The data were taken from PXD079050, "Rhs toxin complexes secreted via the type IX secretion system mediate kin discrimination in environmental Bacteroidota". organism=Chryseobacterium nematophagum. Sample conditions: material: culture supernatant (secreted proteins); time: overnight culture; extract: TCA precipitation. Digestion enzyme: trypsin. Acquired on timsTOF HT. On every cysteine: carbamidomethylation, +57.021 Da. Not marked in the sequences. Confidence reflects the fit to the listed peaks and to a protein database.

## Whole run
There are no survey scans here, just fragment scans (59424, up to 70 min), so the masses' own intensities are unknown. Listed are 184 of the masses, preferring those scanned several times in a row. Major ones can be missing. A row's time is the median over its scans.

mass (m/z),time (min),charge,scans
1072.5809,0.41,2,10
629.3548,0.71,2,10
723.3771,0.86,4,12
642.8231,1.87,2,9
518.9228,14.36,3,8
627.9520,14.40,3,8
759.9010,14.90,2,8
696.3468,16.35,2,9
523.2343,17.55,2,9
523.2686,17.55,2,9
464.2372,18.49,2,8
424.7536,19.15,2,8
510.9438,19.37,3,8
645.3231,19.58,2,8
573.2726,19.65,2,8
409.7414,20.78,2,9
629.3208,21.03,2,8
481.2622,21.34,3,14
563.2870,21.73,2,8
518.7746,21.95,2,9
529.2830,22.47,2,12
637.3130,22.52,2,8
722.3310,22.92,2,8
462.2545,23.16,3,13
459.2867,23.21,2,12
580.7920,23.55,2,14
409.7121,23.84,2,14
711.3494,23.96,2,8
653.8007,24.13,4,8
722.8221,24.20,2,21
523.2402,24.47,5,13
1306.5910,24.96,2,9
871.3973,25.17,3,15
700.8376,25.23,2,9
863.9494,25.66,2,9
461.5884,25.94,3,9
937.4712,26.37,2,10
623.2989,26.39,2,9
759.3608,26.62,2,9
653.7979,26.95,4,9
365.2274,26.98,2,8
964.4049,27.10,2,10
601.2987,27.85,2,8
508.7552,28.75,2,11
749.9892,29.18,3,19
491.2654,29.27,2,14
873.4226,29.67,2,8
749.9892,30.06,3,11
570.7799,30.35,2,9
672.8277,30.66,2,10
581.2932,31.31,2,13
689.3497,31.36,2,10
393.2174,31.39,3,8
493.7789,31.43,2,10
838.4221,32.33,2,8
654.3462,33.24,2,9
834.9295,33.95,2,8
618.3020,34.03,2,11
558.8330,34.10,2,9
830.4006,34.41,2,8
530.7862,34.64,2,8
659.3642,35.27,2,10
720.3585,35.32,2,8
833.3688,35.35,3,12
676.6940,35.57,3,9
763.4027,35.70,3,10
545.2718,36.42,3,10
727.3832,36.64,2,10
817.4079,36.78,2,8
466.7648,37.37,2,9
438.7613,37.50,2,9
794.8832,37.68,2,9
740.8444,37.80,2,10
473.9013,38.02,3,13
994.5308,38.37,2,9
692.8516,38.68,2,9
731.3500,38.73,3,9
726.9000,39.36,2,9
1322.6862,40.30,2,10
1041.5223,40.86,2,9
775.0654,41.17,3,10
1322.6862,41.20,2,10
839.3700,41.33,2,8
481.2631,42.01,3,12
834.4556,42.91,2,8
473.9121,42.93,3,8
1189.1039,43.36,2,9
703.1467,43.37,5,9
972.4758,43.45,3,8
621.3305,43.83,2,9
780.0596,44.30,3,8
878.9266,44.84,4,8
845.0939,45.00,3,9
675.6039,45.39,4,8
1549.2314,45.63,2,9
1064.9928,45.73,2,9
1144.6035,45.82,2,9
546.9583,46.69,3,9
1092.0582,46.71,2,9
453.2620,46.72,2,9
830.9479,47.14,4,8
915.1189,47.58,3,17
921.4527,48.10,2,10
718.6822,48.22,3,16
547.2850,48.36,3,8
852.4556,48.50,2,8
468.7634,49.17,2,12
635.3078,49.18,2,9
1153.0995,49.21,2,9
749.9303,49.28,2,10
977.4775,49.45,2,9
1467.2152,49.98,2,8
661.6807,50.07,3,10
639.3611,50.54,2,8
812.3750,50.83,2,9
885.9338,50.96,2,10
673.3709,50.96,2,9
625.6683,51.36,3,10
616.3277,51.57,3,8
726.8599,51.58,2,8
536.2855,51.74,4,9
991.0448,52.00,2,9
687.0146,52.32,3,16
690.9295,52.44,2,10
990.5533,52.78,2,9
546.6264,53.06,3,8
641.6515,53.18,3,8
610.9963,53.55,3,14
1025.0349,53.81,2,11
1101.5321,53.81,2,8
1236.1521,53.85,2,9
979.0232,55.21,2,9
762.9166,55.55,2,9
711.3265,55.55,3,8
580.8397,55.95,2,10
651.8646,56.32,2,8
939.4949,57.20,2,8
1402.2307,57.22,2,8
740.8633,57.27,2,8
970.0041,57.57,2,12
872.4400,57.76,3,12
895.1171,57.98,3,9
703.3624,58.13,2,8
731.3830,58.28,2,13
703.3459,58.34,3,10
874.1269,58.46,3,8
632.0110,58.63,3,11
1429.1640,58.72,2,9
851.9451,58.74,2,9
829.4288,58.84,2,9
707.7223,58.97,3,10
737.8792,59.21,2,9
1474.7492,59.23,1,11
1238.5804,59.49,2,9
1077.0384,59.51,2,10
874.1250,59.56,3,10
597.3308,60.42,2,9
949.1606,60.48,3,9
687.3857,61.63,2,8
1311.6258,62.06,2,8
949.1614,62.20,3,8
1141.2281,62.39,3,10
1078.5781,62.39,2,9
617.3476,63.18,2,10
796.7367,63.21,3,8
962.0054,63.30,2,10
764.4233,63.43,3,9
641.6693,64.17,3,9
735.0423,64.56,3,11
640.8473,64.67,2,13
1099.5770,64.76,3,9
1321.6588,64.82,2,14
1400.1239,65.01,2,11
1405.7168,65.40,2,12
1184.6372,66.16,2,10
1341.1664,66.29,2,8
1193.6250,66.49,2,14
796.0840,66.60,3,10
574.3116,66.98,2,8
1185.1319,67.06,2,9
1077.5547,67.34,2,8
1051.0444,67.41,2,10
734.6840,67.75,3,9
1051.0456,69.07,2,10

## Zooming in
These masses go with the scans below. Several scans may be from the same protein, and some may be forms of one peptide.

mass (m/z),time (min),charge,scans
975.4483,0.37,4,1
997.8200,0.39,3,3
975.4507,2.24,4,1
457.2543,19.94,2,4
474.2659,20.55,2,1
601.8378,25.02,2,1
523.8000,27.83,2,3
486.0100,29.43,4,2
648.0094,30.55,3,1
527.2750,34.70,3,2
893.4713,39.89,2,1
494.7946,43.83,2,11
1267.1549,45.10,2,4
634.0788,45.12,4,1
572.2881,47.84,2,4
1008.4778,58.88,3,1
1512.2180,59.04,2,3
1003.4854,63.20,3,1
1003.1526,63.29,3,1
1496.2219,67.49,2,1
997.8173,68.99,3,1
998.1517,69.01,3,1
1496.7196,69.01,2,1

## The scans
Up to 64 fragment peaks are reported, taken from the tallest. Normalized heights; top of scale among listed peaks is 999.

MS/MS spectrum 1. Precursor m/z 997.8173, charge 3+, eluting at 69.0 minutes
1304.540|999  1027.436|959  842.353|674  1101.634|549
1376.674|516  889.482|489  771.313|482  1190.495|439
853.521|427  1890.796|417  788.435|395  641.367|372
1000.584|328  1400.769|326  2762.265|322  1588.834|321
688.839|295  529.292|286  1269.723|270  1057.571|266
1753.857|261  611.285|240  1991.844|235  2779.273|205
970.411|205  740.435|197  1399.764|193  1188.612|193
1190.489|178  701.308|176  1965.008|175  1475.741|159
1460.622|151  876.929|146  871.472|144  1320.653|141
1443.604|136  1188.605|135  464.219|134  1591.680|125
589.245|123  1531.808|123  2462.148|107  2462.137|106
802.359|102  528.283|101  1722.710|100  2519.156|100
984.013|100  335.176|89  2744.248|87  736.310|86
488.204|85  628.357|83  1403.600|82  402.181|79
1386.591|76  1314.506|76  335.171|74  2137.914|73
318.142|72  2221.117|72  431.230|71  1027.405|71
Peak assignments: 335.176 (y3) | 464.219 (y4) | 611.285 (y5) | 771.313 (y6) | 842.353 (y7) | 970.411 (y8) | 1027.436 (y9) | 1190.495 (y10) | 1304.540 (y11) | 1403.600 (y12) | 1460.622 (y13) | 1591.680 (y14) | 1722.710 (y15) | 1890.796 (y17) | 1991.844 (y18) | 2462.137 (y22) | 2519.156 (y23) | 2779.273 (y25) | 740.435 (b7) | 853.521 (b8) | 1000.584 (b9) | 1101.634 (b10) | 1269.723 (b12) | 1400.769 (b13) | 1531.808 (b14) | 1588.834 (b15) | 1965.008 (b18) | 2221.117 (b21) | 1386.591 (y12-NH3) | 1443.604 (y13-NH3) | 2762.265 (y25-NH3) | 402.181 (internal MGVN) | 431.230 (internal YGPL) | 528.283 (internal PYGPL) | 641.367 (internal PYGPLL)
Candidate sequences:
1. LVPYGPLLFTPAMMGVNYGQACFEGMK | high, 99%
Protein: Branched-chain-amino-acid aminotransferase (D1632_09780, A0A3M7LCS0)

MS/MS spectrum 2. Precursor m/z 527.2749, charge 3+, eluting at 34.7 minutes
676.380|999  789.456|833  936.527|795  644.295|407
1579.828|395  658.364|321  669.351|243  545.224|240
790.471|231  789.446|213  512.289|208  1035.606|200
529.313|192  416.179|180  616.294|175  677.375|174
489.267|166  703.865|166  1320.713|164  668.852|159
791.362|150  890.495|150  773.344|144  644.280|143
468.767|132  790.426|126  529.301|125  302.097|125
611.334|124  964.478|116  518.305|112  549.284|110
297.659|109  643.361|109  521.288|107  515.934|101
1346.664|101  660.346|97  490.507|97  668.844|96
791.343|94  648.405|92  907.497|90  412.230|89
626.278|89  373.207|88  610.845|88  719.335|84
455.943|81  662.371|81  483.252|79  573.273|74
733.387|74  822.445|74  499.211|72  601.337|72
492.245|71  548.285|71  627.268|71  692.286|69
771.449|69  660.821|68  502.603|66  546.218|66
Peak assignments: 373.207 (y3) | 529.313 (y4) | 676.380 (y5) | 789.456 (y6) | 936.527 (y7) | 468.767 (y7²⁺) | 1035.606 (y8) | 518.305 (y8²⁺) | 611.334 (y10²⁺) | 668.852 (y11²⁺) | 416.179 (b4) | 545.224 (b5) | 644.295 (b6) | 791.362 (b7) | 512.289 (y4-NH3) | 658.364 (y5-H2O) | 771.449 (y6-H2O) | 660.346 (y11-NH3²⁺) | 626.278 (b6-H2O) | 627.268 (b6-NH3) | 773.344 (b7-H2O) | 616.294 (a6) | 1579.828 (prec) | 302.097 (internal DGQ(+0.98)) | 669.351 (y11²⁺ 13C)
Candidate sequences:
1. DKDGQ(+0.98)VFLFRPEK | high, 98%
Protein: Branched-chain-amino-acid aminotransferase (D1632_09780, A0A3M7LCS0)

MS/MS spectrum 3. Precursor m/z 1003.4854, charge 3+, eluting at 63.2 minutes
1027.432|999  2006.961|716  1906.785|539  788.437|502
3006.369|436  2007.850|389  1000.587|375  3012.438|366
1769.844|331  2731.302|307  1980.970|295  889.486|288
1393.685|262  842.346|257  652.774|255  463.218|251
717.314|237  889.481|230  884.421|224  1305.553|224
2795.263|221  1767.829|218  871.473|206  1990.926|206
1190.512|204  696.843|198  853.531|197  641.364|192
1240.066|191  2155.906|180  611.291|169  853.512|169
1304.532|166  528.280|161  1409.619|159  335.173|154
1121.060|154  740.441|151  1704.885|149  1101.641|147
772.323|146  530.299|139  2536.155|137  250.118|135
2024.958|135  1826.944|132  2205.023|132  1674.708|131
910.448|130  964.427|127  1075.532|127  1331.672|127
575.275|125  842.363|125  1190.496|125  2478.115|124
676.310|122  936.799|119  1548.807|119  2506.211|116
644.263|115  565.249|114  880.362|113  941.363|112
Peak assignments: 335.173 (y3) | 611.291 (y5) | 842.346 (y7) | 1027.432 (y9) | 1190.496 (y10) | 1304.532 (y11) | 652.774 (y11²⁺) | 1906.785 (y17) | 2007.850 (y18) | 2478.115 (y22) | 2795.263 (y25) | 530.299 (b5) | 740.441 (b7) | 853.512 (b8) | 1000.587 (b9) | 1101.641 (b10) | 1980.970 (b18) | 644.263 (y11-NH3²⁺) | 1674.708 (y15-CH4SO) | 528.280 (internal PYGPL) | 641.364 (internal PYGPLL)
Candidate sequences:
1. LVPYGPLLFTPAMM(+15.99)GVNYGQACFEGMK via the M+1 peak | low, 50%
2. LVPYGPLLFTPAM(+15.99)MGVNYGQACFEGMK via the M+1 peak | low, 40%
These differ only in where the modification sits.
Protein: Branched-chain-amino-acid aminotransferase (D1632_09780, A0A3M7LCS0)

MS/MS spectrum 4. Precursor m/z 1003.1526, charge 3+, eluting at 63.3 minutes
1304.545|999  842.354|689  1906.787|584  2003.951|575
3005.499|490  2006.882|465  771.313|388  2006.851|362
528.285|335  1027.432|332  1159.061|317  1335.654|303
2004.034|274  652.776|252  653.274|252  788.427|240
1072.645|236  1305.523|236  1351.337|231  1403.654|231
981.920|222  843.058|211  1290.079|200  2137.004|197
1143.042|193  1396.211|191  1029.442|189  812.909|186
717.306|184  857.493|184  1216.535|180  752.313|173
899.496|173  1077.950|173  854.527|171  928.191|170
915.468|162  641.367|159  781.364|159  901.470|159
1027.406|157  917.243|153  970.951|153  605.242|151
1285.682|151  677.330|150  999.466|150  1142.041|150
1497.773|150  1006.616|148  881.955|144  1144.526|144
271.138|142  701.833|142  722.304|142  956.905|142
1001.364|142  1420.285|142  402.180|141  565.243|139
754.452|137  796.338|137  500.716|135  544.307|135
Against scan 1, this peptide measures about 16.01 Da heavier. The peaks in common include scan 1's y6, y7, y9 and y11. Shifted by that mass: scan 1's y17 to 1906.787.
Peak assignments: 771.313 (y6) | 842.354 (y7) | 1027.432 (y9) | 1304.545 (y11) | 652.776 (y11²⁺) | 796.338 (y14²⁺) | 1906.787 (y17) | 1077.950 (y19²⁺) | 722.304 (y13-NH3²⁺) | 271.138 (internal GVN) | 402.180 (internal MGVN) | 641.367 (internal PYGPLL) | 653.274 (y11²⁺ 13C)
Candidate sequences:
1. LVPYGPLLFTPAM(+15.99)MGVNYGQACFEGMK | low, 60%
2. LVPYGPLLFTPAMM(+15.99)GVNYGQACFEGMK | very low, 30%
These differ only in where the modification sits.
Protein: Branched-chain-amino-acid aminotransferase (D1632_09780, A0A3M7LCS0)

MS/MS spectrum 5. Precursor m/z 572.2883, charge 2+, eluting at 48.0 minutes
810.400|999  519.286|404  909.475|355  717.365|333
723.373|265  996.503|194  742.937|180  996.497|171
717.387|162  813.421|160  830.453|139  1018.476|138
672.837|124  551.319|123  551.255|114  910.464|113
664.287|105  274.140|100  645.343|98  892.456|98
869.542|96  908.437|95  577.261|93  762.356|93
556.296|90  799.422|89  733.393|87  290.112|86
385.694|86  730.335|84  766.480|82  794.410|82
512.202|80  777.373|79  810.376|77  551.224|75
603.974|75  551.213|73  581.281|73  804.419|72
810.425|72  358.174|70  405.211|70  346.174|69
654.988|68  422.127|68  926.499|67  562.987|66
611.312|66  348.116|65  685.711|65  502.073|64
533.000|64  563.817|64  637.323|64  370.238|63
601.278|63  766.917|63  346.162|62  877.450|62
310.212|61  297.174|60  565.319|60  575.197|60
Peak assignments: no assignments
Candidate sequences: unassigned

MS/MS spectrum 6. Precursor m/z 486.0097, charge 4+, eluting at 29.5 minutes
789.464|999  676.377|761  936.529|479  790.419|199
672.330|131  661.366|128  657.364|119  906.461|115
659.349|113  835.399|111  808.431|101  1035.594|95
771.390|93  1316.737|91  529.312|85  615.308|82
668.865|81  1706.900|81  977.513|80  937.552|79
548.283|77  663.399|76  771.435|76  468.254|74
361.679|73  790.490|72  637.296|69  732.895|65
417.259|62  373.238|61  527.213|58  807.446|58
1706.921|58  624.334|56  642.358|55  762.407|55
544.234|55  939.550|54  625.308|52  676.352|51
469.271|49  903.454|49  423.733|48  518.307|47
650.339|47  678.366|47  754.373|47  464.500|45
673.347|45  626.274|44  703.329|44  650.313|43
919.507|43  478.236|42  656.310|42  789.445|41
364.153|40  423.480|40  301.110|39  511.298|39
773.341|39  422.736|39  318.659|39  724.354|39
Compared with scan 2, this peptide measures about 361.21 Da heavier. Shared peaks include that scan's y4, y5, y6, y7, y8 and y8²⁺.
Peak assignments: 529.312 (y4) | 676.377 (y5) | 789.464 (y6) | 936.529 (y7) | 1035.594 (y8) | 518.307 (y8²⁺) | 1706.921 (y14) | 468.254 (y15⁴⁺) | 478.236 (b4) | 511.298 (y4-H2O) | 659.349 (y5-NH3) | 919.507 (y7-NH3) | 703.329 (b6-H2O) | 624.334 (b11-H2O²⁺) | 417.259 (internal LFR)
Candidate sequences:
1. AYKDKDGQVFLFRPEK | fairly high, 90%
Protein: Branched-chain-amino-acid aminotransferase (D1632_09780, A0A3M7LCS0)

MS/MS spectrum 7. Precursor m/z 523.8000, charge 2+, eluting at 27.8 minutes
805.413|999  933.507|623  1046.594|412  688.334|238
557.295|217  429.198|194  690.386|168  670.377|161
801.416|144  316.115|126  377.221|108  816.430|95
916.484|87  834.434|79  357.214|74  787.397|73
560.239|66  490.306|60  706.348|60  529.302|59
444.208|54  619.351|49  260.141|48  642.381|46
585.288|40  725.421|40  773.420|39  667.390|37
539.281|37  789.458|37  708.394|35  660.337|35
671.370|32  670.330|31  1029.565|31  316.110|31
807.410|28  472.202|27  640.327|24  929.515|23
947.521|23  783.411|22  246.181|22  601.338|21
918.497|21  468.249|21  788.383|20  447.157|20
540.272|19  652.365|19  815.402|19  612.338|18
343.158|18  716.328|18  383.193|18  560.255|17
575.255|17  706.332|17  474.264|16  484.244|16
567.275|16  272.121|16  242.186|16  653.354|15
Peak assignments: 246.181 (y2) | 377.221 (y3) | 490.306 (y4) | 619.351 (y5) | 690.386 (y6) | 805.413 (y7) | 933.507 (y8) | 242.186 (b2) | 357.214 (b3) | 557.295 (b5) | 670.377 (b6) | 801.416 (b7) | 929.515 (b8) | 601.338 (y5-H2O) | 787.397 (y7-H2O) | 788.383 (y7-NH3) | 916.484 (y8-NH3) | 539.281 (b5-H2O) | 652.365 (b6-H2O) | 653.354 (b6-NH3) | 783.411 (b7-H2O) | 529.302 (a5) | 642.381 (a6) | 773.420 (a7) | 1046.594 (prec) | 260.141 (internal MK) | 316.115 (internal DAE) | 429.198 (internal DAEI) | 444.208 (internal KDAE)
Candidate sequences:
1. IKDAEIMKV | high, 99%
Protein: Ribosome-recycling factor (frr, A0A3M7TGY0)

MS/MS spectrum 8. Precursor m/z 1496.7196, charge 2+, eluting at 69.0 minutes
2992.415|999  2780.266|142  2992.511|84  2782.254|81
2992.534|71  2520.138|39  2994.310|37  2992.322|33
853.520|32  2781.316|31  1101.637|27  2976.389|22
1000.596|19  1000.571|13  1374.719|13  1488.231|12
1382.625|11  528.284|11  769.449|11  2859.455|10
Peak assignments: 2520.138 (y23) | 2780.266 (y25) | 853.520 (b8) | 1000.596 (b9) | 1101.637 (b10) | 2992.415 (prec)
Candidate sequences:
1. LVPYGPLLFTPAMMGVNYGQ(+0.98)ACFEGMK | very low, 30%
2. LVPYGPLLFTPAMMGVN(+0.98)YGQACFEGMK | very low, 20%
3. none of these | low, 50%
These differ only in where the modification sits.
Protein: Branched-chain-amino-acid aminotransferase (D1632_09780, A0A3M7LCS0), if the peptide is right

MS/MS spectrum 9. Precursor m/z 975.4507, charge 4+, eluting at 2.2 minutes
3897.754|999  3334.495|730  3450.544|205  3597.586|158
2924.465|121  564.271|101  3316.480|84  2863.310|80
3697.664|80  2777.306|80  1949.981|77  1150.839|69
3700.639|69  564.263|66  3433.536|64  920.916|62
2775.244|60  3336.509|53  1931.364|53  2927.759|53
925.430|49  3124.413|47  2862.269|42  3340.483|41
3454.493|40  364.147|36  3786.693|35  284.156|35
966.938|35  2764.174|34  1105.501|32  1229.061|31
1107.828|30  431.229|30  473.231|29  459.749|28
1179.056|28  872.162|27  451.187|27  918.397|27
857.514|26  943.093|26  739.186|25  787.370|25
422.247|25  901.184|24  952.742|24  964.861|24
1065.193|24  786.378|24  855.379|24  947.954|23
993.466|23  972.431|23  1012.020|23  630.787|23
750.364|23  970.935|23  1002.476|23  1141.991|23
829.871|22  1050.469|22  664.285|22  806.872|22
Peak assignments: 1229.061 (y20²⁺) | 2775.244 (y23) | 2862.269 (y24) | 3334.495 (y28) | 3697.664 (y31) | 564.263 (b5) | 3316.480 (y28-H2O) | 284.156 (b3-H2O) | 431.229 (b4-H2O) | 1105.501 (b10-H2O) | 970.935 (prec-NH3⁴⁺) | 3897.754 (prec) | 364.147 (internal TFD)
Candidate sequences:
1. ISTFDPNNFSFGNTFTDHMIICEYENGKWGEVK via the M+1 peak | low, 55%
2. none of these | low, 45%
Protein: Branched-chain-amino-acid aminotransferase (D1632_09780, A0A3M7LCS0), if the peptide is right

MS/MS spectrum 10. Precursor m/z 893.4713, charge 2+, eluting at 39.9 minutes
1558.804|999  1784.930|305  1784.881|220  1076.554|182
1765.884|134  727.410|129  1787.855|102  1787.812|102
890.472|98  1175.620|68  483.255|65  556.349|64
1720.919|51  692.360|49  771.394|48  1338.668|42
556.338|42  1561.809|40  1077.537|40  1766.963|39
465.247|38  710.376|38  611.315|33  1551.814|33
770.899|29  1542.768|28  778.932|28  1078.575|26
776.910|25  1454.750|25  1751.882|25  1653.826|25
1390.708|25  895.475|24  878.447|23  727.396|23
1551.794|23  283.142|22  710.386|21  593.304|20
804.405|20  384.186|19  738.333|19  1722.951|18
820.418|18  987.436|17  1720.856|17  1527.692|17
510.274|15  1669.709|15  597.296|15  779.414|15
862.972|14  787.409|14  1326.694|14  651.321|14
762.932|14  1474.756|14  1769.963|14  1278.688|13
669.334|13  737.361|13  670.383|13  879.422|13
Peak assignments: 556.349 (y5) | 670.383 (y6) | 727.410 (y7) | 890.472 (y8) | 1076.554 (y9) | 1175.620 (y10) | 1390.708 (y12) | 1558.804 (y14) | 510.274 (b5) | 611.315 (b6) | 710.386 (b7) | 770.899 (y14-H2O²⁺) | 771.394 (y14-NH3²⁺) | 593.304 (b6-H2O) | 878.447 (b8-H2O) | 283.142 (internal PAN) | 384.186 (internal PANT) | 483.255 (internal PANTV) | 669.334 (internal PANTVW)
Candidate sequences:
1. NIPANTVWYGNPAIQK | high, 99%
Protein: N-acetyltransferase (D1631_01850, A0A3M7TCM1)

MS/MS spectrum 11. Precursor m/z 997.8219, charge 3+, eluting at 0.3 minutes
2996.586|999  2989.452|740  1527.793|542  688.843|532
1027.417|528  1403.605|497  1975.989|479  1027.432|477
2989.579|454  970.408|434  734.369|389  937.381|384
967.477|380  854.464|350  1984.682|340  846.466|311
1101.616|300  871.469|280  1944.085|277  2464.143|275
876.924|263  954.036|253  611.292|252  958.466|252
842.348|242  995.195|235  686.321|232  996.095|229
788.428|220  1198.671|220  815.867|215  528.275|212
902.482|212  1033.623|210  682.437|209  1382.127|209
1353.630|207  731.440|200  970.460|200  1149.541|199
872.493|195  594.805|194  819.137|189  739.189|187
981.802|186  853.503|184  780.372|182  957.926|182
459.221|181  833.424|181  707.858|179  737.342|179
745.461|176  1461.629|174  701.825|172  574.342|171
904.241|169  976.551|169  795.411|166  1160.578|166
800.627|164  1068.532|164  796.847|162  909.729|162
Same precursor as scan 1, but 69 min earlier. Shared peaks include that scan's b8, b10, y5, y7, y8, y9 and y12.
Peak assignments: 611.292 (y5) | 842.348 (y7) | 970.408 (y8) | 1027.432 (y9) | 1403.605 (y12) | 853.503 (b8) | 1101.616 (b10) | 1198.671 (b11) | 937.381 (y17-NH3²⁺)
Candidate sequences:
1. LVPYGPLLFTPAMMGVNYGQACFEGMK | fairly high, 90%
Protein: Branched-chain-amino-acid aminotransferase (D1632_09780, A0A3M7LCS0)

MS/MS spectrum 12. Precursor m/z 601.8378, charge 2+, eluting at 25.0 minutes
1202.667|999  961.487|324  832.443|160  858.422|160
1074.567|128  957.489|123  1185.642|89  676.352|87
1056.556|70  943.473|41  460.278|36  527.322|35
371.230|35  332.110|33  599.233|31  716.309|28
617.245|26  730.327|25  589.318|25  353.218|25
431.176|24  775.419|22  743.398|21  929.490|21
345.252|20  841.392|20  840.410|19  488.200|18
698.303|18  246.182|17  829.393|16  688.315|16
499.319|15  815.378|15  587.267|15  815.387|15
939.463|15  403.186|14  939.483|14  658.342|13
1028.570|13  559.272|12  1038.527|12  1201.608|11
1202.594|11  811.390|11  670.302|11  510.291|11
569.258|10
Peak assignments: 246.182 (y2) | 345.252 (y3) | 460.278 (y4) | 589.318 (y5) | 676.352 (y6) | 775.419 (y7) | 832.443 (y8) | 961.487 (y9) | 1074.567 (y10) | 371.230 (b3) | 527.322 (b5) | 743.398 (b7) | 858.422 (b8) | 957.489 (b9) | 1056.556 (b10) | 658.342 (y6-H2O) | 943.473 (y9-H2O) | 353.218 (b3-H2O) | 510.291 (b5-NH3) | 840.410 (b8-H2O) | 841.392 (b8-NH3) | 939.483 (b9-H2O) | 929.490 (a9) | 1028.570 (a10) | 1202.667 (prec) | 332.110 (internal SED) | 431.176 (internal VSED)
Candidate sequences:
1. KLEGVSEDVVK | high, 99%
Protein: Ribosome-recycling factor (frr, A0A3M7TGY0)

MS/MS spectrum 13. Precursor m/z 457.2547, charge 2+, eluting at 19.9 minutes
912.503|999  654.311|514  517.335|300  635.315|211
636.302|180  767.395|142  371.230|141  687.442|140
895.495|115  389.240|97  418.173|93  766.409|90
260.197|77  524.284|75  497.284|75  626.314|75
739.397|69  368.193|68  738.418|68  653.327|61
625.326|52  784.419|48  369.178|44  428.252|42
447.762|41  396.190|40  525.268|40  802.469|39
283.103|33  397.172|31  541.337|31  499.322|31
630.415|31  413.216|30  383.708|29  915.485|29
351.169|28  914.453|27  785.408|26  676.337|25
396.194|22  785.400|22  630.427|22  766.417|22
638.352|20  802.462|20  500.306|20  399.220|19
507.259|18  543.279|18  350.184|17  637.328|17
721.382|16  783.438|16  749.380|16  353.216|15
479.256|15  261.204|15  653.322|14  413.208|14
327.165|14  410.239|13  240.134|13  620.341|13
Peak assignments: 260.197 (y2) | 389.240 (y3) | 517.335 (y4) | 630.415 (y5) | 687.442 (y6) | 802.469 (y7) | 397.172 (b4) | 525.268 (b5) | 654.311 (b6) | 767.395 (b7) | 371.230 (y3-H2O) | 499.322 (y4-H2O) | 500.306 (y4-NH3) | 507.259 (b5-H2O) | 636.302 (b6-H2O) | 749.380 (b7-H2O) | 369.178 (a4) | 626.314 (a6) | 739.397 (a7) | 428.252 (internal GLKE)
Candidate sequences:
1. (-17.03)-QDGLKELK | high, 99%
Protein: Ribosome-recycling factor (frr, A0A3M7TGY0)

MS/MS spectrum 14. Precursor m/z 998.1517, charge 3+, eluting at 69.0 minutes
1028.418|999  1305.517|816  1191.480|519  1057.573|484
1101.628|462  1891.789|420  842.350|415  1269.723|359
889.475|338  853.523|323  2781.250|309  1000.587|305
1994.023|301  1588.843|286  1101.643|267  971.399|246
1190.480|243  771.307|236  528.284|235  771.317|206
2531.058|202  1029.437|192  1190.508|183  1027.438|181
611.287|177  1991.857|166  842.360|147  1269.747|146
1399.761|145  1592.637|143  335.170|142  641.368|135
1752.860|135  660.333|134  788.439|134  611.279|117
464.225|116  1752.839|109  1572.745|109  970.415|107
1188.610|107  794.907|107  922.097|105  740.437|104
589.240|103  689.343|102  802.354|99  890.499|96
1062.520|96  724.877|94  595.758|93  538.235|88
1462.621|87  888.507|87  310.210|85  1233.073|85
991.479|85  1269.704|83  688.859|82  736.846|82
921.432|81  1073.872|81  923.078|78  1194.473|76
Compared with scan 11, the neutral mass is about 0.99 Da heavier. The peaks in common include scan 11's b8, b10, y5 and y7. Shifted by that mass: that scan's y8 to 971.399, y9 to 1028.418.
Peak assignments: 335.170 (y3) | 464.225 (y4) | 611.287 (y5) | 771.317 (y6) | 842.350 (y7) | 971.399 (y8) | 1028.418 (y9) | 1191.480 (y10) | 1305.517 (y11) | 1592.637 (y14) | 1891.789 (y17) | 310.210 (b3) | 740.437 (b7) | 853.523 (b8) | 1000.587 (b9) | 1101.628 (b10) | 1269.723 (b12) | 1588.843 (b15) | 528.284 (internal PYGPL) | 641.368 (internal PYGPLL)
Candidate sequences:
1. LVPYGPLLFTPAMMGVNYGQ(+0.98)ACFEGMK | fairly high, 90%
2. LVPYGPLLFTPAMMGVN(+0.98)YGQACFEGMK | very low, 10%
These differ only in where the modification sits.
Protein: Branched-chain-amino-acid aminotransferase (D1632_09780, A0A3M7LCS0)

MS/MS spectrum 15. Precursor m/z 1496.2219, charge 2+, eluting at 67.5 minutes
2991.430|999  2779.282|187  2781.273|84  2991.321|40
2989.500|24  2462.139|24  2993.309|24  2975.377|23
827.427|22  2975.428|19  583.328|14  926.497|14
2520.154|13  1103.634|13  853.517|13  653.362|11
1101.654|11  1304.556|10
The same neutral mass as scan 1, at another charge, but 2 min earlier. Shared peaks include scan 1's b8, b10, y11, y22 and y25.
Peak assignments: 1304.556 (y11) | 2462.139 (y22) | 2779.282 (y25) | 853.517 (b8) | 1101.654 (b10) | 2991.430 (prec)
Candidate sequences:
1. LVPYGPLLFTPAMMGVNYGQACFEGMK | low, 60%
2. none of these | low, 40%
Protein: Branched-chain-amino-acid aminotransferase (D1632_09780, A0A3M7LCS0), if the peptide is right

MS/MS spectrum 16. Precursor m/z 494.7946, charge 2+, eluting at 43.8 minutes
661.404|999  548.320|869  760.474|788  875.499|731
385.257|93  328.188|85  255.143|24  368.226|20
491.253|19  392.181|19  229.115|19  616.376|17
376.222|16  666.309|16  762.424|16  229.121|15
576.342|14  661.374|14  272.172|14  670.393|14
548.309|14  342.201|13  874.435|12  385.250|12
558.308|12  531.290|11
Peak assignments: no assignments
Candidate sequences: no peptide assigned

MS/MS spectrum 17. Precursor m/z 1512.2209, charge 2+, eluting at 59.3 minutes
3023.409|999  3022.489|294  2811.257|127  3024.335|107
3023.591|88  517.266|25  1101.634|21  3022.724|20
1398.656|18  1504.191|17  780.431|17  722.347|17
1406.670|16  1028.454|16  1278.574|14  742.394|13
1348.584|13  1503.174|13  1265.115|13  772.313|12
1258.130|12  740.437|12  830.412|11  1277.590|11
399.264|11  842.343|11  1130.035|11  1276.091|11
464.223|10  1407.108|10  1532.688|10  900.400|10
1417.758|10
Against scan 1, this peptide measures about 32.00 Da heavier. Shared peaks include scan 1's b7, b10, y4 and y7. Shifted by that mass: that scan's y25 to 2811.257.
Peak assignments: 464.223 (y4) | 842.343 (y7) | 1276.091 (y23²⁺) | 2811.257 (y25) | 740.437 (b7) | 1101.634 (b10) | 1348.584 (y24-H2O²⁺) | 3023.409 (prec)
Candidate sequences:
1. LVPYGPLLFTPAM(+15.99)M(+15.99)GVNYGQACFEGMK | low, 55%
2. none of these | low, 45%
Protein: Branched-chain-amino-acid aminotransferase (D1632_09780, A0A3M7LCS0), if the peptide is right

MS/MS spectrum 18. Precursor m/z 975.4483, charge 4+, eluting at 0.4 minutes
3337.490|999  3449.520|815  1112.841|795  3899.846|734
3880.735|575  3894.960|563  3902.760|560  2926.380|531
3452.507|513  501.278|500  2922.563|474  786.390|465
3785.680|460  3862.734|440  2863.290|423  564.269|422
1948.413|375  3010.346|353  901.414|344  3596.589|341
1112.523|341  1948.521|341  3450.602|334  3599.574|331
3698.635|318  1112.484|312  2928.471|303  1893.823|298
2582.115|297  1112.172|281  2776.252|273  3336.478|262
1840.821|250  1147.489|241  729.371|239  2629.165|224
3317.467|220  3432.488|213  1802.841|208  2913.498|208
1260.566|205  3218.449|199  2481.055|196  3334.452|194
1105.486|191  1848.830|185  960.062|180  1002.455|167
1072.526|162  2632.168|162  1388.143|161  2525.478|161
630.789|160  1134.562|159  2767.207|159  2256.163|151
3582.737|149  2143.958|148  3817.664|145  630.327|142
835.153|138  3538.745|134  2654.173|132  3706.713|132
Peak assignments: 1388.143 (y23²⁺) | 3334.452 (y28) | 1112.172 (y28³⁺) | 3449.520 (y29) | 3596.589 (y30) | 564.269 (b5) | 3317.467 (y28-NH3) | 3432.488 (y29-NH3) | 1840.821 (y31-NH3²⁺) | 1105.486 (b10-H2O)
Candidate sequences:
1. ISTFDPNNFSFGNTFTDHMIICEYENGKWGEVK via the M+1 peak | very low, 25%
2. ISTFDPNNFSFGNTFTDHMIICEYEN(+0.98)GKWGEVK | very low, 10%
3. none of these | medium, 65%
The 1 Da shift has two readings: isotope or deamidation.
Protein: Branched-chain-amino-acid aminotransferase (D1632_09780, A0A3M7LCS0), if the peptide is right

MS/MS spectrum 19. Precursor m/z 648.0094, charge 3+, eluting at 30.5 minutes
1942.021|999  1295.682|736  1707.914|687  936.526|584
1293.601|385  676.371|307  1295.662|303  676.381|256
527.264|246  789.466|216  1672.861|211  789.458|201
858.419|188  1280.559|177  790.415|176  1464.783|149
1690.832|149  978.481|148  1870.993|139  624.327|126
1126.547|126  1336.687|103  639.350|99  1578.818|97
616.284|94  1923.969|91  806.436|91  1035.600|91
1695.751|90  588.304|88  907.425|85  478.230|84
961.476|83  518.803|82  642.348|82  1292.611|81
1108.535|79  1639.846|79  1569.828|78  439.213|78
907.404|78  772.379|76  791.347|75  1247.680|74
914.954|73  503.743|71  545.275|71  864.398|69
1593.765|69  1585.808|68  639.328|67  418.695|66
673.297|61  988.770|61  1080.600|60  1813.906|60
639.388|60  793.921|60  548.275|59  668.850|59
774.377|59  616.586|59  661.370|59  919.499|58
Compared with scan 6, this peptide measures about 1.00 Da heavier. Recurring here: that scan's b4, y5, y6, y7 and y8. Moved by the same mass: that scan's y14 to 1707.914.
Peak assignments: 676.381 (y5) | 789.458 (y6) | 936.526 (y7) | 1035.600 (y8) | 1336.687 (y11) | 668.850 (y11²⁺) | 1464.783 (y12) | 790.415 (y13²⁺) | 1707.914 (y14) | 1870.993 (y15) | 624.327 (y15³⁺) | 478.230 (b4) | 907.425 (b8) | 503.743 (b9²⁺) | 1569.828 (b13) | 919.499 (y7-NH3) | 588.304 (b5-H2O) | 1942.021 (prec)
Candidate sequences:
1. AYKDKDGQ(+0.98)VFLFRPEK | fairly high, 95%
Protein: Branched-chain-amino-acid aminotransferase (D1632_09780, A0A3M7LCS0)

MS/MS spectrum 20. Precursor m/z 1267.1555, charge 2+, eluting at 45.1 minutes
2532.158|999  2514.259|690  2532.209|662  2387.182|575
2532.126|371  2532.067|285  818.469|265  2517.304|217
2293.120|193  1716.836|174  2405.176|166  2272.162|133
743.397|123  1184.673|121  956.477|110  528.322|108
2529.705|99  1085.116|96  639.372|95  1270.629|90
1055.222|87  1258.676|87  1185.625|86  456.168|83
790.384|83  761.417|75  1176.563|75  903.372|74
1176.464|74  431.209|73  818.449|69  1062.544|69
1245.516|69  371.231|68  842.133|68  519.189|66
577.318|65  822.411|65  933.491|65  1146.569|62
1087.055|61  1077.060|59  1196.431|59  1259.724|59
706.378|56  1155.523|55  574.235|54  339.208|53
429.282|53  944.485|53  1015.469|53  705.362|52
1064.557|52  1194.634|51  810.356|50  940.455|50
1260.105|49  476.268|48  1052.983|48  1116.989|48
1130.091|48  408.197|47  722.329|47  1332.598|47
Compared with scan 12, this peptide measures about 1330.64 Da heavier. Recurring here: that scan's b3 and b7. Shifted by that mass: scan 12's b10 to 2387.182 (b22 here), y10 to 2405.176 (y22 here).
Peak assignments: 476.268 (y4) | 577.318 (y5) | 818.469 (y7) | 933.491 (y8) | 1062.544 (y9) | 1146.569 (y21²⁺) | 2405.176 (y22) | 371.231 (b3) | 743.397 (b7) | 1184.673 (b11) | 2272.162 (b21) | 2387.182 (b22) | 1332.598 (y12-NH3) | 940.455 (b9-NH3) | 1077.060 (b20-H2O²⁺)
Candidate sequences:
1. KLEGVSEDVVKGTEEDIQTLTDK | high, 99%
Protein: Ribosome-recycling factor (frr, A0A3M7TGY0)

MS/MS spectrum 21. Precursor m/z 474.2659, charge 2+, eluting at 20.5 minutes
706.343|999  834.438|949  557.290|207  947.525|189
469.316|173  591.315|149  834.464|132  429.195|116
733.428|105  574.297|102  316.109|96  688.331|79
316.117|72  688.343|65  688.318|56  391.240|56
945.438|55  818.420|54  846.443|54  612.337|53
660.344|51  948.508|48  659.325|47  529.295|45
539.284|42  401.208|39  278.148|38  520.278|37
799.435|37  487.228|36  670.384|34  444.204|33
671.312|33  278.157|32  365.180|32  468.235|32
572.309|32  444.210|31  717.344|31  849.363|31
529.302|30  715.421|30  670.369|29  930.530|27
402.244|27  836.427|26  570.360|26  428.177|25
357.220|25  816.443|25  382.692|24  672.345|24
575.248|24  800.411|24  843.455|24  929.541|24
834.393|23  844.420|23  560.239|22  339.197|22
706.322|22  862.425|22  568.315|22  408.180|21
Against scan 7, the neutral mass is about 99.07 Da lighter. Shared peaks include scan 7's b3, b5 and b6. Moved by the same mass: scan 7's y3 to 278.157 (y2 here), y4 to 391.240 (y3 here), y5 to 520.278 (y4 here), y6 to 591.315 (y5 here), y7 to 706.343 (y6 here).
Peak assignments: 278.157 (y2) | 391.240 (y3) | 520.278 (y4) | 591.315 (y5) | 706.343 (y6) | 834.438 (y7) | 357.220 (b3) | 557.290 (b5) | 670.384 (b6) | 401.208 (b7²⁺) | 574.297 (y5-NH3) | 688.331 (y6-H2O) | 816.443 (y7-H2O) | 339.197 (b3-H2O) | 539.284 (b5-H2O) | 529.295 (a5) | 947.525 (prec) | 429.195 (internal DAEI) | 444.210 (internal KDAE)
Candidate sequences:
1. IKDAEIMK | high, 99%
Protein: Ribosome-recycling factor (frr, A0A3M7TGY0)

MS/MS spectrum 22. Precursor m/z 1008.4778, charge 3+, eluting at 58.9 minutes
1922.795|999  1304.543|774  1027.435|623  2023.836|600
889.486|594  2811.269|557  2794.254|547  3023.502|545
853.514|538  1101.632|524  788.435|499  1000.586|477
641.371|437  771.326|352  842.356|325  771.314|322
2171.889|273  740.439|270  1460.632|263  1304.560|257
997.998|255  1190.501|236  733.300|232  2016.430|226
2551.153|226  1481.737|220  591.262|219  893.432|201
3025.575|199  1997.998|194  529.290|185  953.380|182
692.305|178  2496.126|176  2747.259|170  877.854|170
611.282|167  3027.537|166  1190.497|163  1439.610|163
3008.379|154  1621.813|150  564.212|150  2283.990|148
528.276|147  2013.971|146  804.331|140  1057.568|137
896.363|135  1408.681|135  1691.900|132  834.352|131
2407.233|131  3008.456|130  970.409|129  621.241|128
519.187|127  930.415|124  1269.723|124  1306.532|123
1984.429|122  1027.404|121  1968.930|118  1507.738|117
Against scan 11, the neutral mass is about 31.97 Da heavier. Shared peaks include that scan's b8, b10, y5, y7, y8 and y9.
Peak assignments: 611.282 (y5) | 771.314 (y6) | 842.356 (y7) | 970.409 (y8) | 1027.435 (y9) | 1190.497 (y10) | 1304.543 (y11) | 1460.632 (y13) | 804.331 (y14²⁺) | 877.854 (y15²⁺) | 1922.795 (y17) | 2023.836 (y18) | 2283.990 (y20) | 2551.153 (y23) | 2811.269 (y25) | 740.439 (b7) | 853.514 (b8) | 1000.586 (b9) | 1101.632 (b10) | 1269.723 (b12) | 953.380 (y8-NH3) | 2747.259 (y25-CH4SO) | 2794.254 (y25-NH3)
Candidate sequences:
1. LVPYGPLLFTPAM(+15.99)M(+15.99)GVNYGQACFEGMK | high, 99%
Protein: Branched-chain-amino-acid aminotransferase (D1632_09780, A0A3M7LCS0)

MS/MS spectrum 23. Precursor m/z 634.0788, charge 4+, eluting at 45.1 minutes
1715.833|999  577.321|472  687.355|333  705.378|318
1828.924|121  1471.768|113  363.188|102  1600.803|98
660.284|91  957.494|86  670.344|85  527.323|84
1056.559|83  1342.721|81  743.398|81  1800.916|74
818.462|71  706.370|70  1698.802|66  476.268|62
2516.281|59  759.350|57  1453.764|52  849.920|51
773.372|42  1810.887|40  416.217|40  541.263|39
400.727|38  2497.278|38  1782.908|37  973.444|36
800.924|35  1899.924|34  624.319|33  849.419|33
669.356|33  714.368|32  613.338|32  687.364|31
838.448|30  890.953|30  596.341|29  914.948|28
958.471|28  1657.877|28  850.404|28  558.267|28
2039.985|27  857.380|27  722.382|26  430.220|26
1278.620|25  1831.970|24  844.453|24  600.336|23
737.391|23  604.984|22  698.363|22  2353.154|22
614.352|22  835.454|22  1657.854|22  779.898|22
Same neutral mass as scan 20, at another charge and at about the same time. Recurring here: that scan's b7, y4, y5 and y7.
Peak assignments: 363.188 (y3) | 476.268 (y4) | 577.321 (y5) | 705.378 (y6) | 818.462 (y7) | 838.448 (y15²⁺) | 527.323 (b5) | 614.352 (b6) | 743.398 (b7) | 957.494 (b9) | 1056.559 (b10) | 1342.721 (b13) | 1471.768 (b14) | 1600.803 (b15) | 1715.833 (b16) | 1828.924 (b17) | 687.364 (y6-H2O) | 400.727 (y7-H2O²⁺) | 779.898 (y14-H2O²⁺) | 1657.854 (y15-H2O) | 596.341 (b6-H2O) | 1453.764 (b14-H2O) | 1698.802 (b16-NH3) | 849.419 (b16-H2O²⁺) | 1800.916 (a17) | 416.217 (internal KGTE) | 849.920 (b16-H2O²⁺ 13C)
Candidate sequences:
1. KLEGVSEDVVKGTEEDIQTLTDK | high, 99%
Protein: Ribosome-recycling factor (frr, A0A3M7TGY0)

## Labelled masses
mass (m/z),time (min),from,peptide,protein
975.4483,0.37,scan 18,ISTFDPNNFSFGNTFTDHMIICEYENGKWGEVK via the M+1 peak (only a guess),"Branched-chain-amino-acid aminotransferase (A0A3M7LCS0), if the peptide is right"
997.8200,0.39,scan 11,LVPYGPLLFTPAMMGVNYGQACFEGMK,Branched-chain-amino-acid aminotransferase (A0A3M7LCS0)
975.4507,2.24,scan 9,ISTFDPNNFSFGNTFTDHMIICEYENGKWGEVK via the M+1 peak (uncertain),"Branched-chain-amino-acid aminotransferase (A0A3M7LCS0), if the peptide is right"
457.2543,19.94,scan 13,(-17.03)-QDGLKELK,frr
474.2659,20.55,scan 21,IKDAEIMK,frr
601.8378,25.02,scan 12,KLEGVSEDVVK,frr
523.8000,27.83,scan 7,IKDAEIMKV,frr
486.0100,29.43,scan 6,AYKDKDGQVFLFRPEK,Branched-chain-amino-acid aminotransferase (A0A3M7LCS0)
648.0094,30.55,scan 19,AYKDKDGQ(+0.98)VFLFRPEK,Branched-chain-amino-acid aminotransferase (A0A3M7LCS0)
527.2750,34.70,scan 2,DKDGQ(+0.98)VFLFRPEK,Branched-chain-amino-acid aminotransferase (A0A3M7LCS0)
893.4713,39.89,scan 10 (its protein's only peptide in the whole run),NIPANTVWYGNPAIQK,N-acetyltransferase (A0A3M7TCM1) (rests on one peptide)
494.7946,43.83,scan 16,unlabelled,-
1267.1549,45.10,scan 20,KLEGVSEDVVKGTEEDIQTLTDK,frr
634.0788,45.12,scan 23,KLEGVSEDVVKGTEEDIQTLTDK,frr
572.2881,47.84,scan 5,unlabelled,-
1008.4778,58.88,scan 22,LVPYGPLLFTPAM(+15.99)M(+15.99)GVNYGQACFEGMK,Branched-chain-amino-acid aminotransferase (A0A3M7LCS0)
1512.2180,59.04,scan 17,LVPYGPLLFTPAM(+15.99)M(+15.99)GVNYGQACFEGMK (uncertain),"Branched-chain-amino-acid aminotransferase (A0A3M7LCS0), if the peptide is right"
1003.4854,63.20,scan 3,LVPYGPLLFTPAMM(+15.99)GVNYGQACFEGMK via the M+1 peak (site uncertain),Branched-chain-amino-acid aminotransferase (A0A3M7LCS0)
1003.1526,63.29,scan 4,LVPYGPLLFTPAM(+15.99)MGVNYGQACFEGMK (site uncertain),Branched-chain-amino-acid aminotransferase (A0A3M7LCS0)
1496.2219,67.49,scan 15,LVPYGPLLFTPAMMGVNYGQACFEGMK (uncertain),"Branched-chain-amino-acid aminotransferase (A0A3M7LCS0), if the peptide is right"
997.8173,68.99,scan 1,LVPYGPLLFTPAMMGVNYGQACFEGMK,Branched-chain-amino-acid aminotransferase (A0A3M7LCS0)
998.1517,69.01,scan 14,LVPYGPLLFTPAMMGVNYGQ(+0.98)ACFEGMK (site uncertain),Branched-chain-amino-acid aminotransferase (A0A3M7LCS0)
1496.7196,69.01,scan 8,LVPYGPLLFTPAMMGVNYGQ(+0.98)ACFEGMK (only a guess),"Branched-chain-amino-acid aminotransferase (A0A3M7LCS0), if the peptide is right"

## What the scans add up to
- Scans 1, 2, 3, 4, 6, 11, 14, 19 and 22: 3 peptides of Branched-chain-amino-acid aminotransferase (D1632_09780, A0A3M7LCS0). These scans cover residues 44-86 of its 357 residues. Scans 8, 9, 15, 17 and 18 may belong here too.
- Scans 7, 12, 13, 20, 21 and 23: 5 peptides of Ribosome-recycling factor (frr, A0A3M7TGY0). These scans cover residues 135-165 and 176-184 of its 184 residues.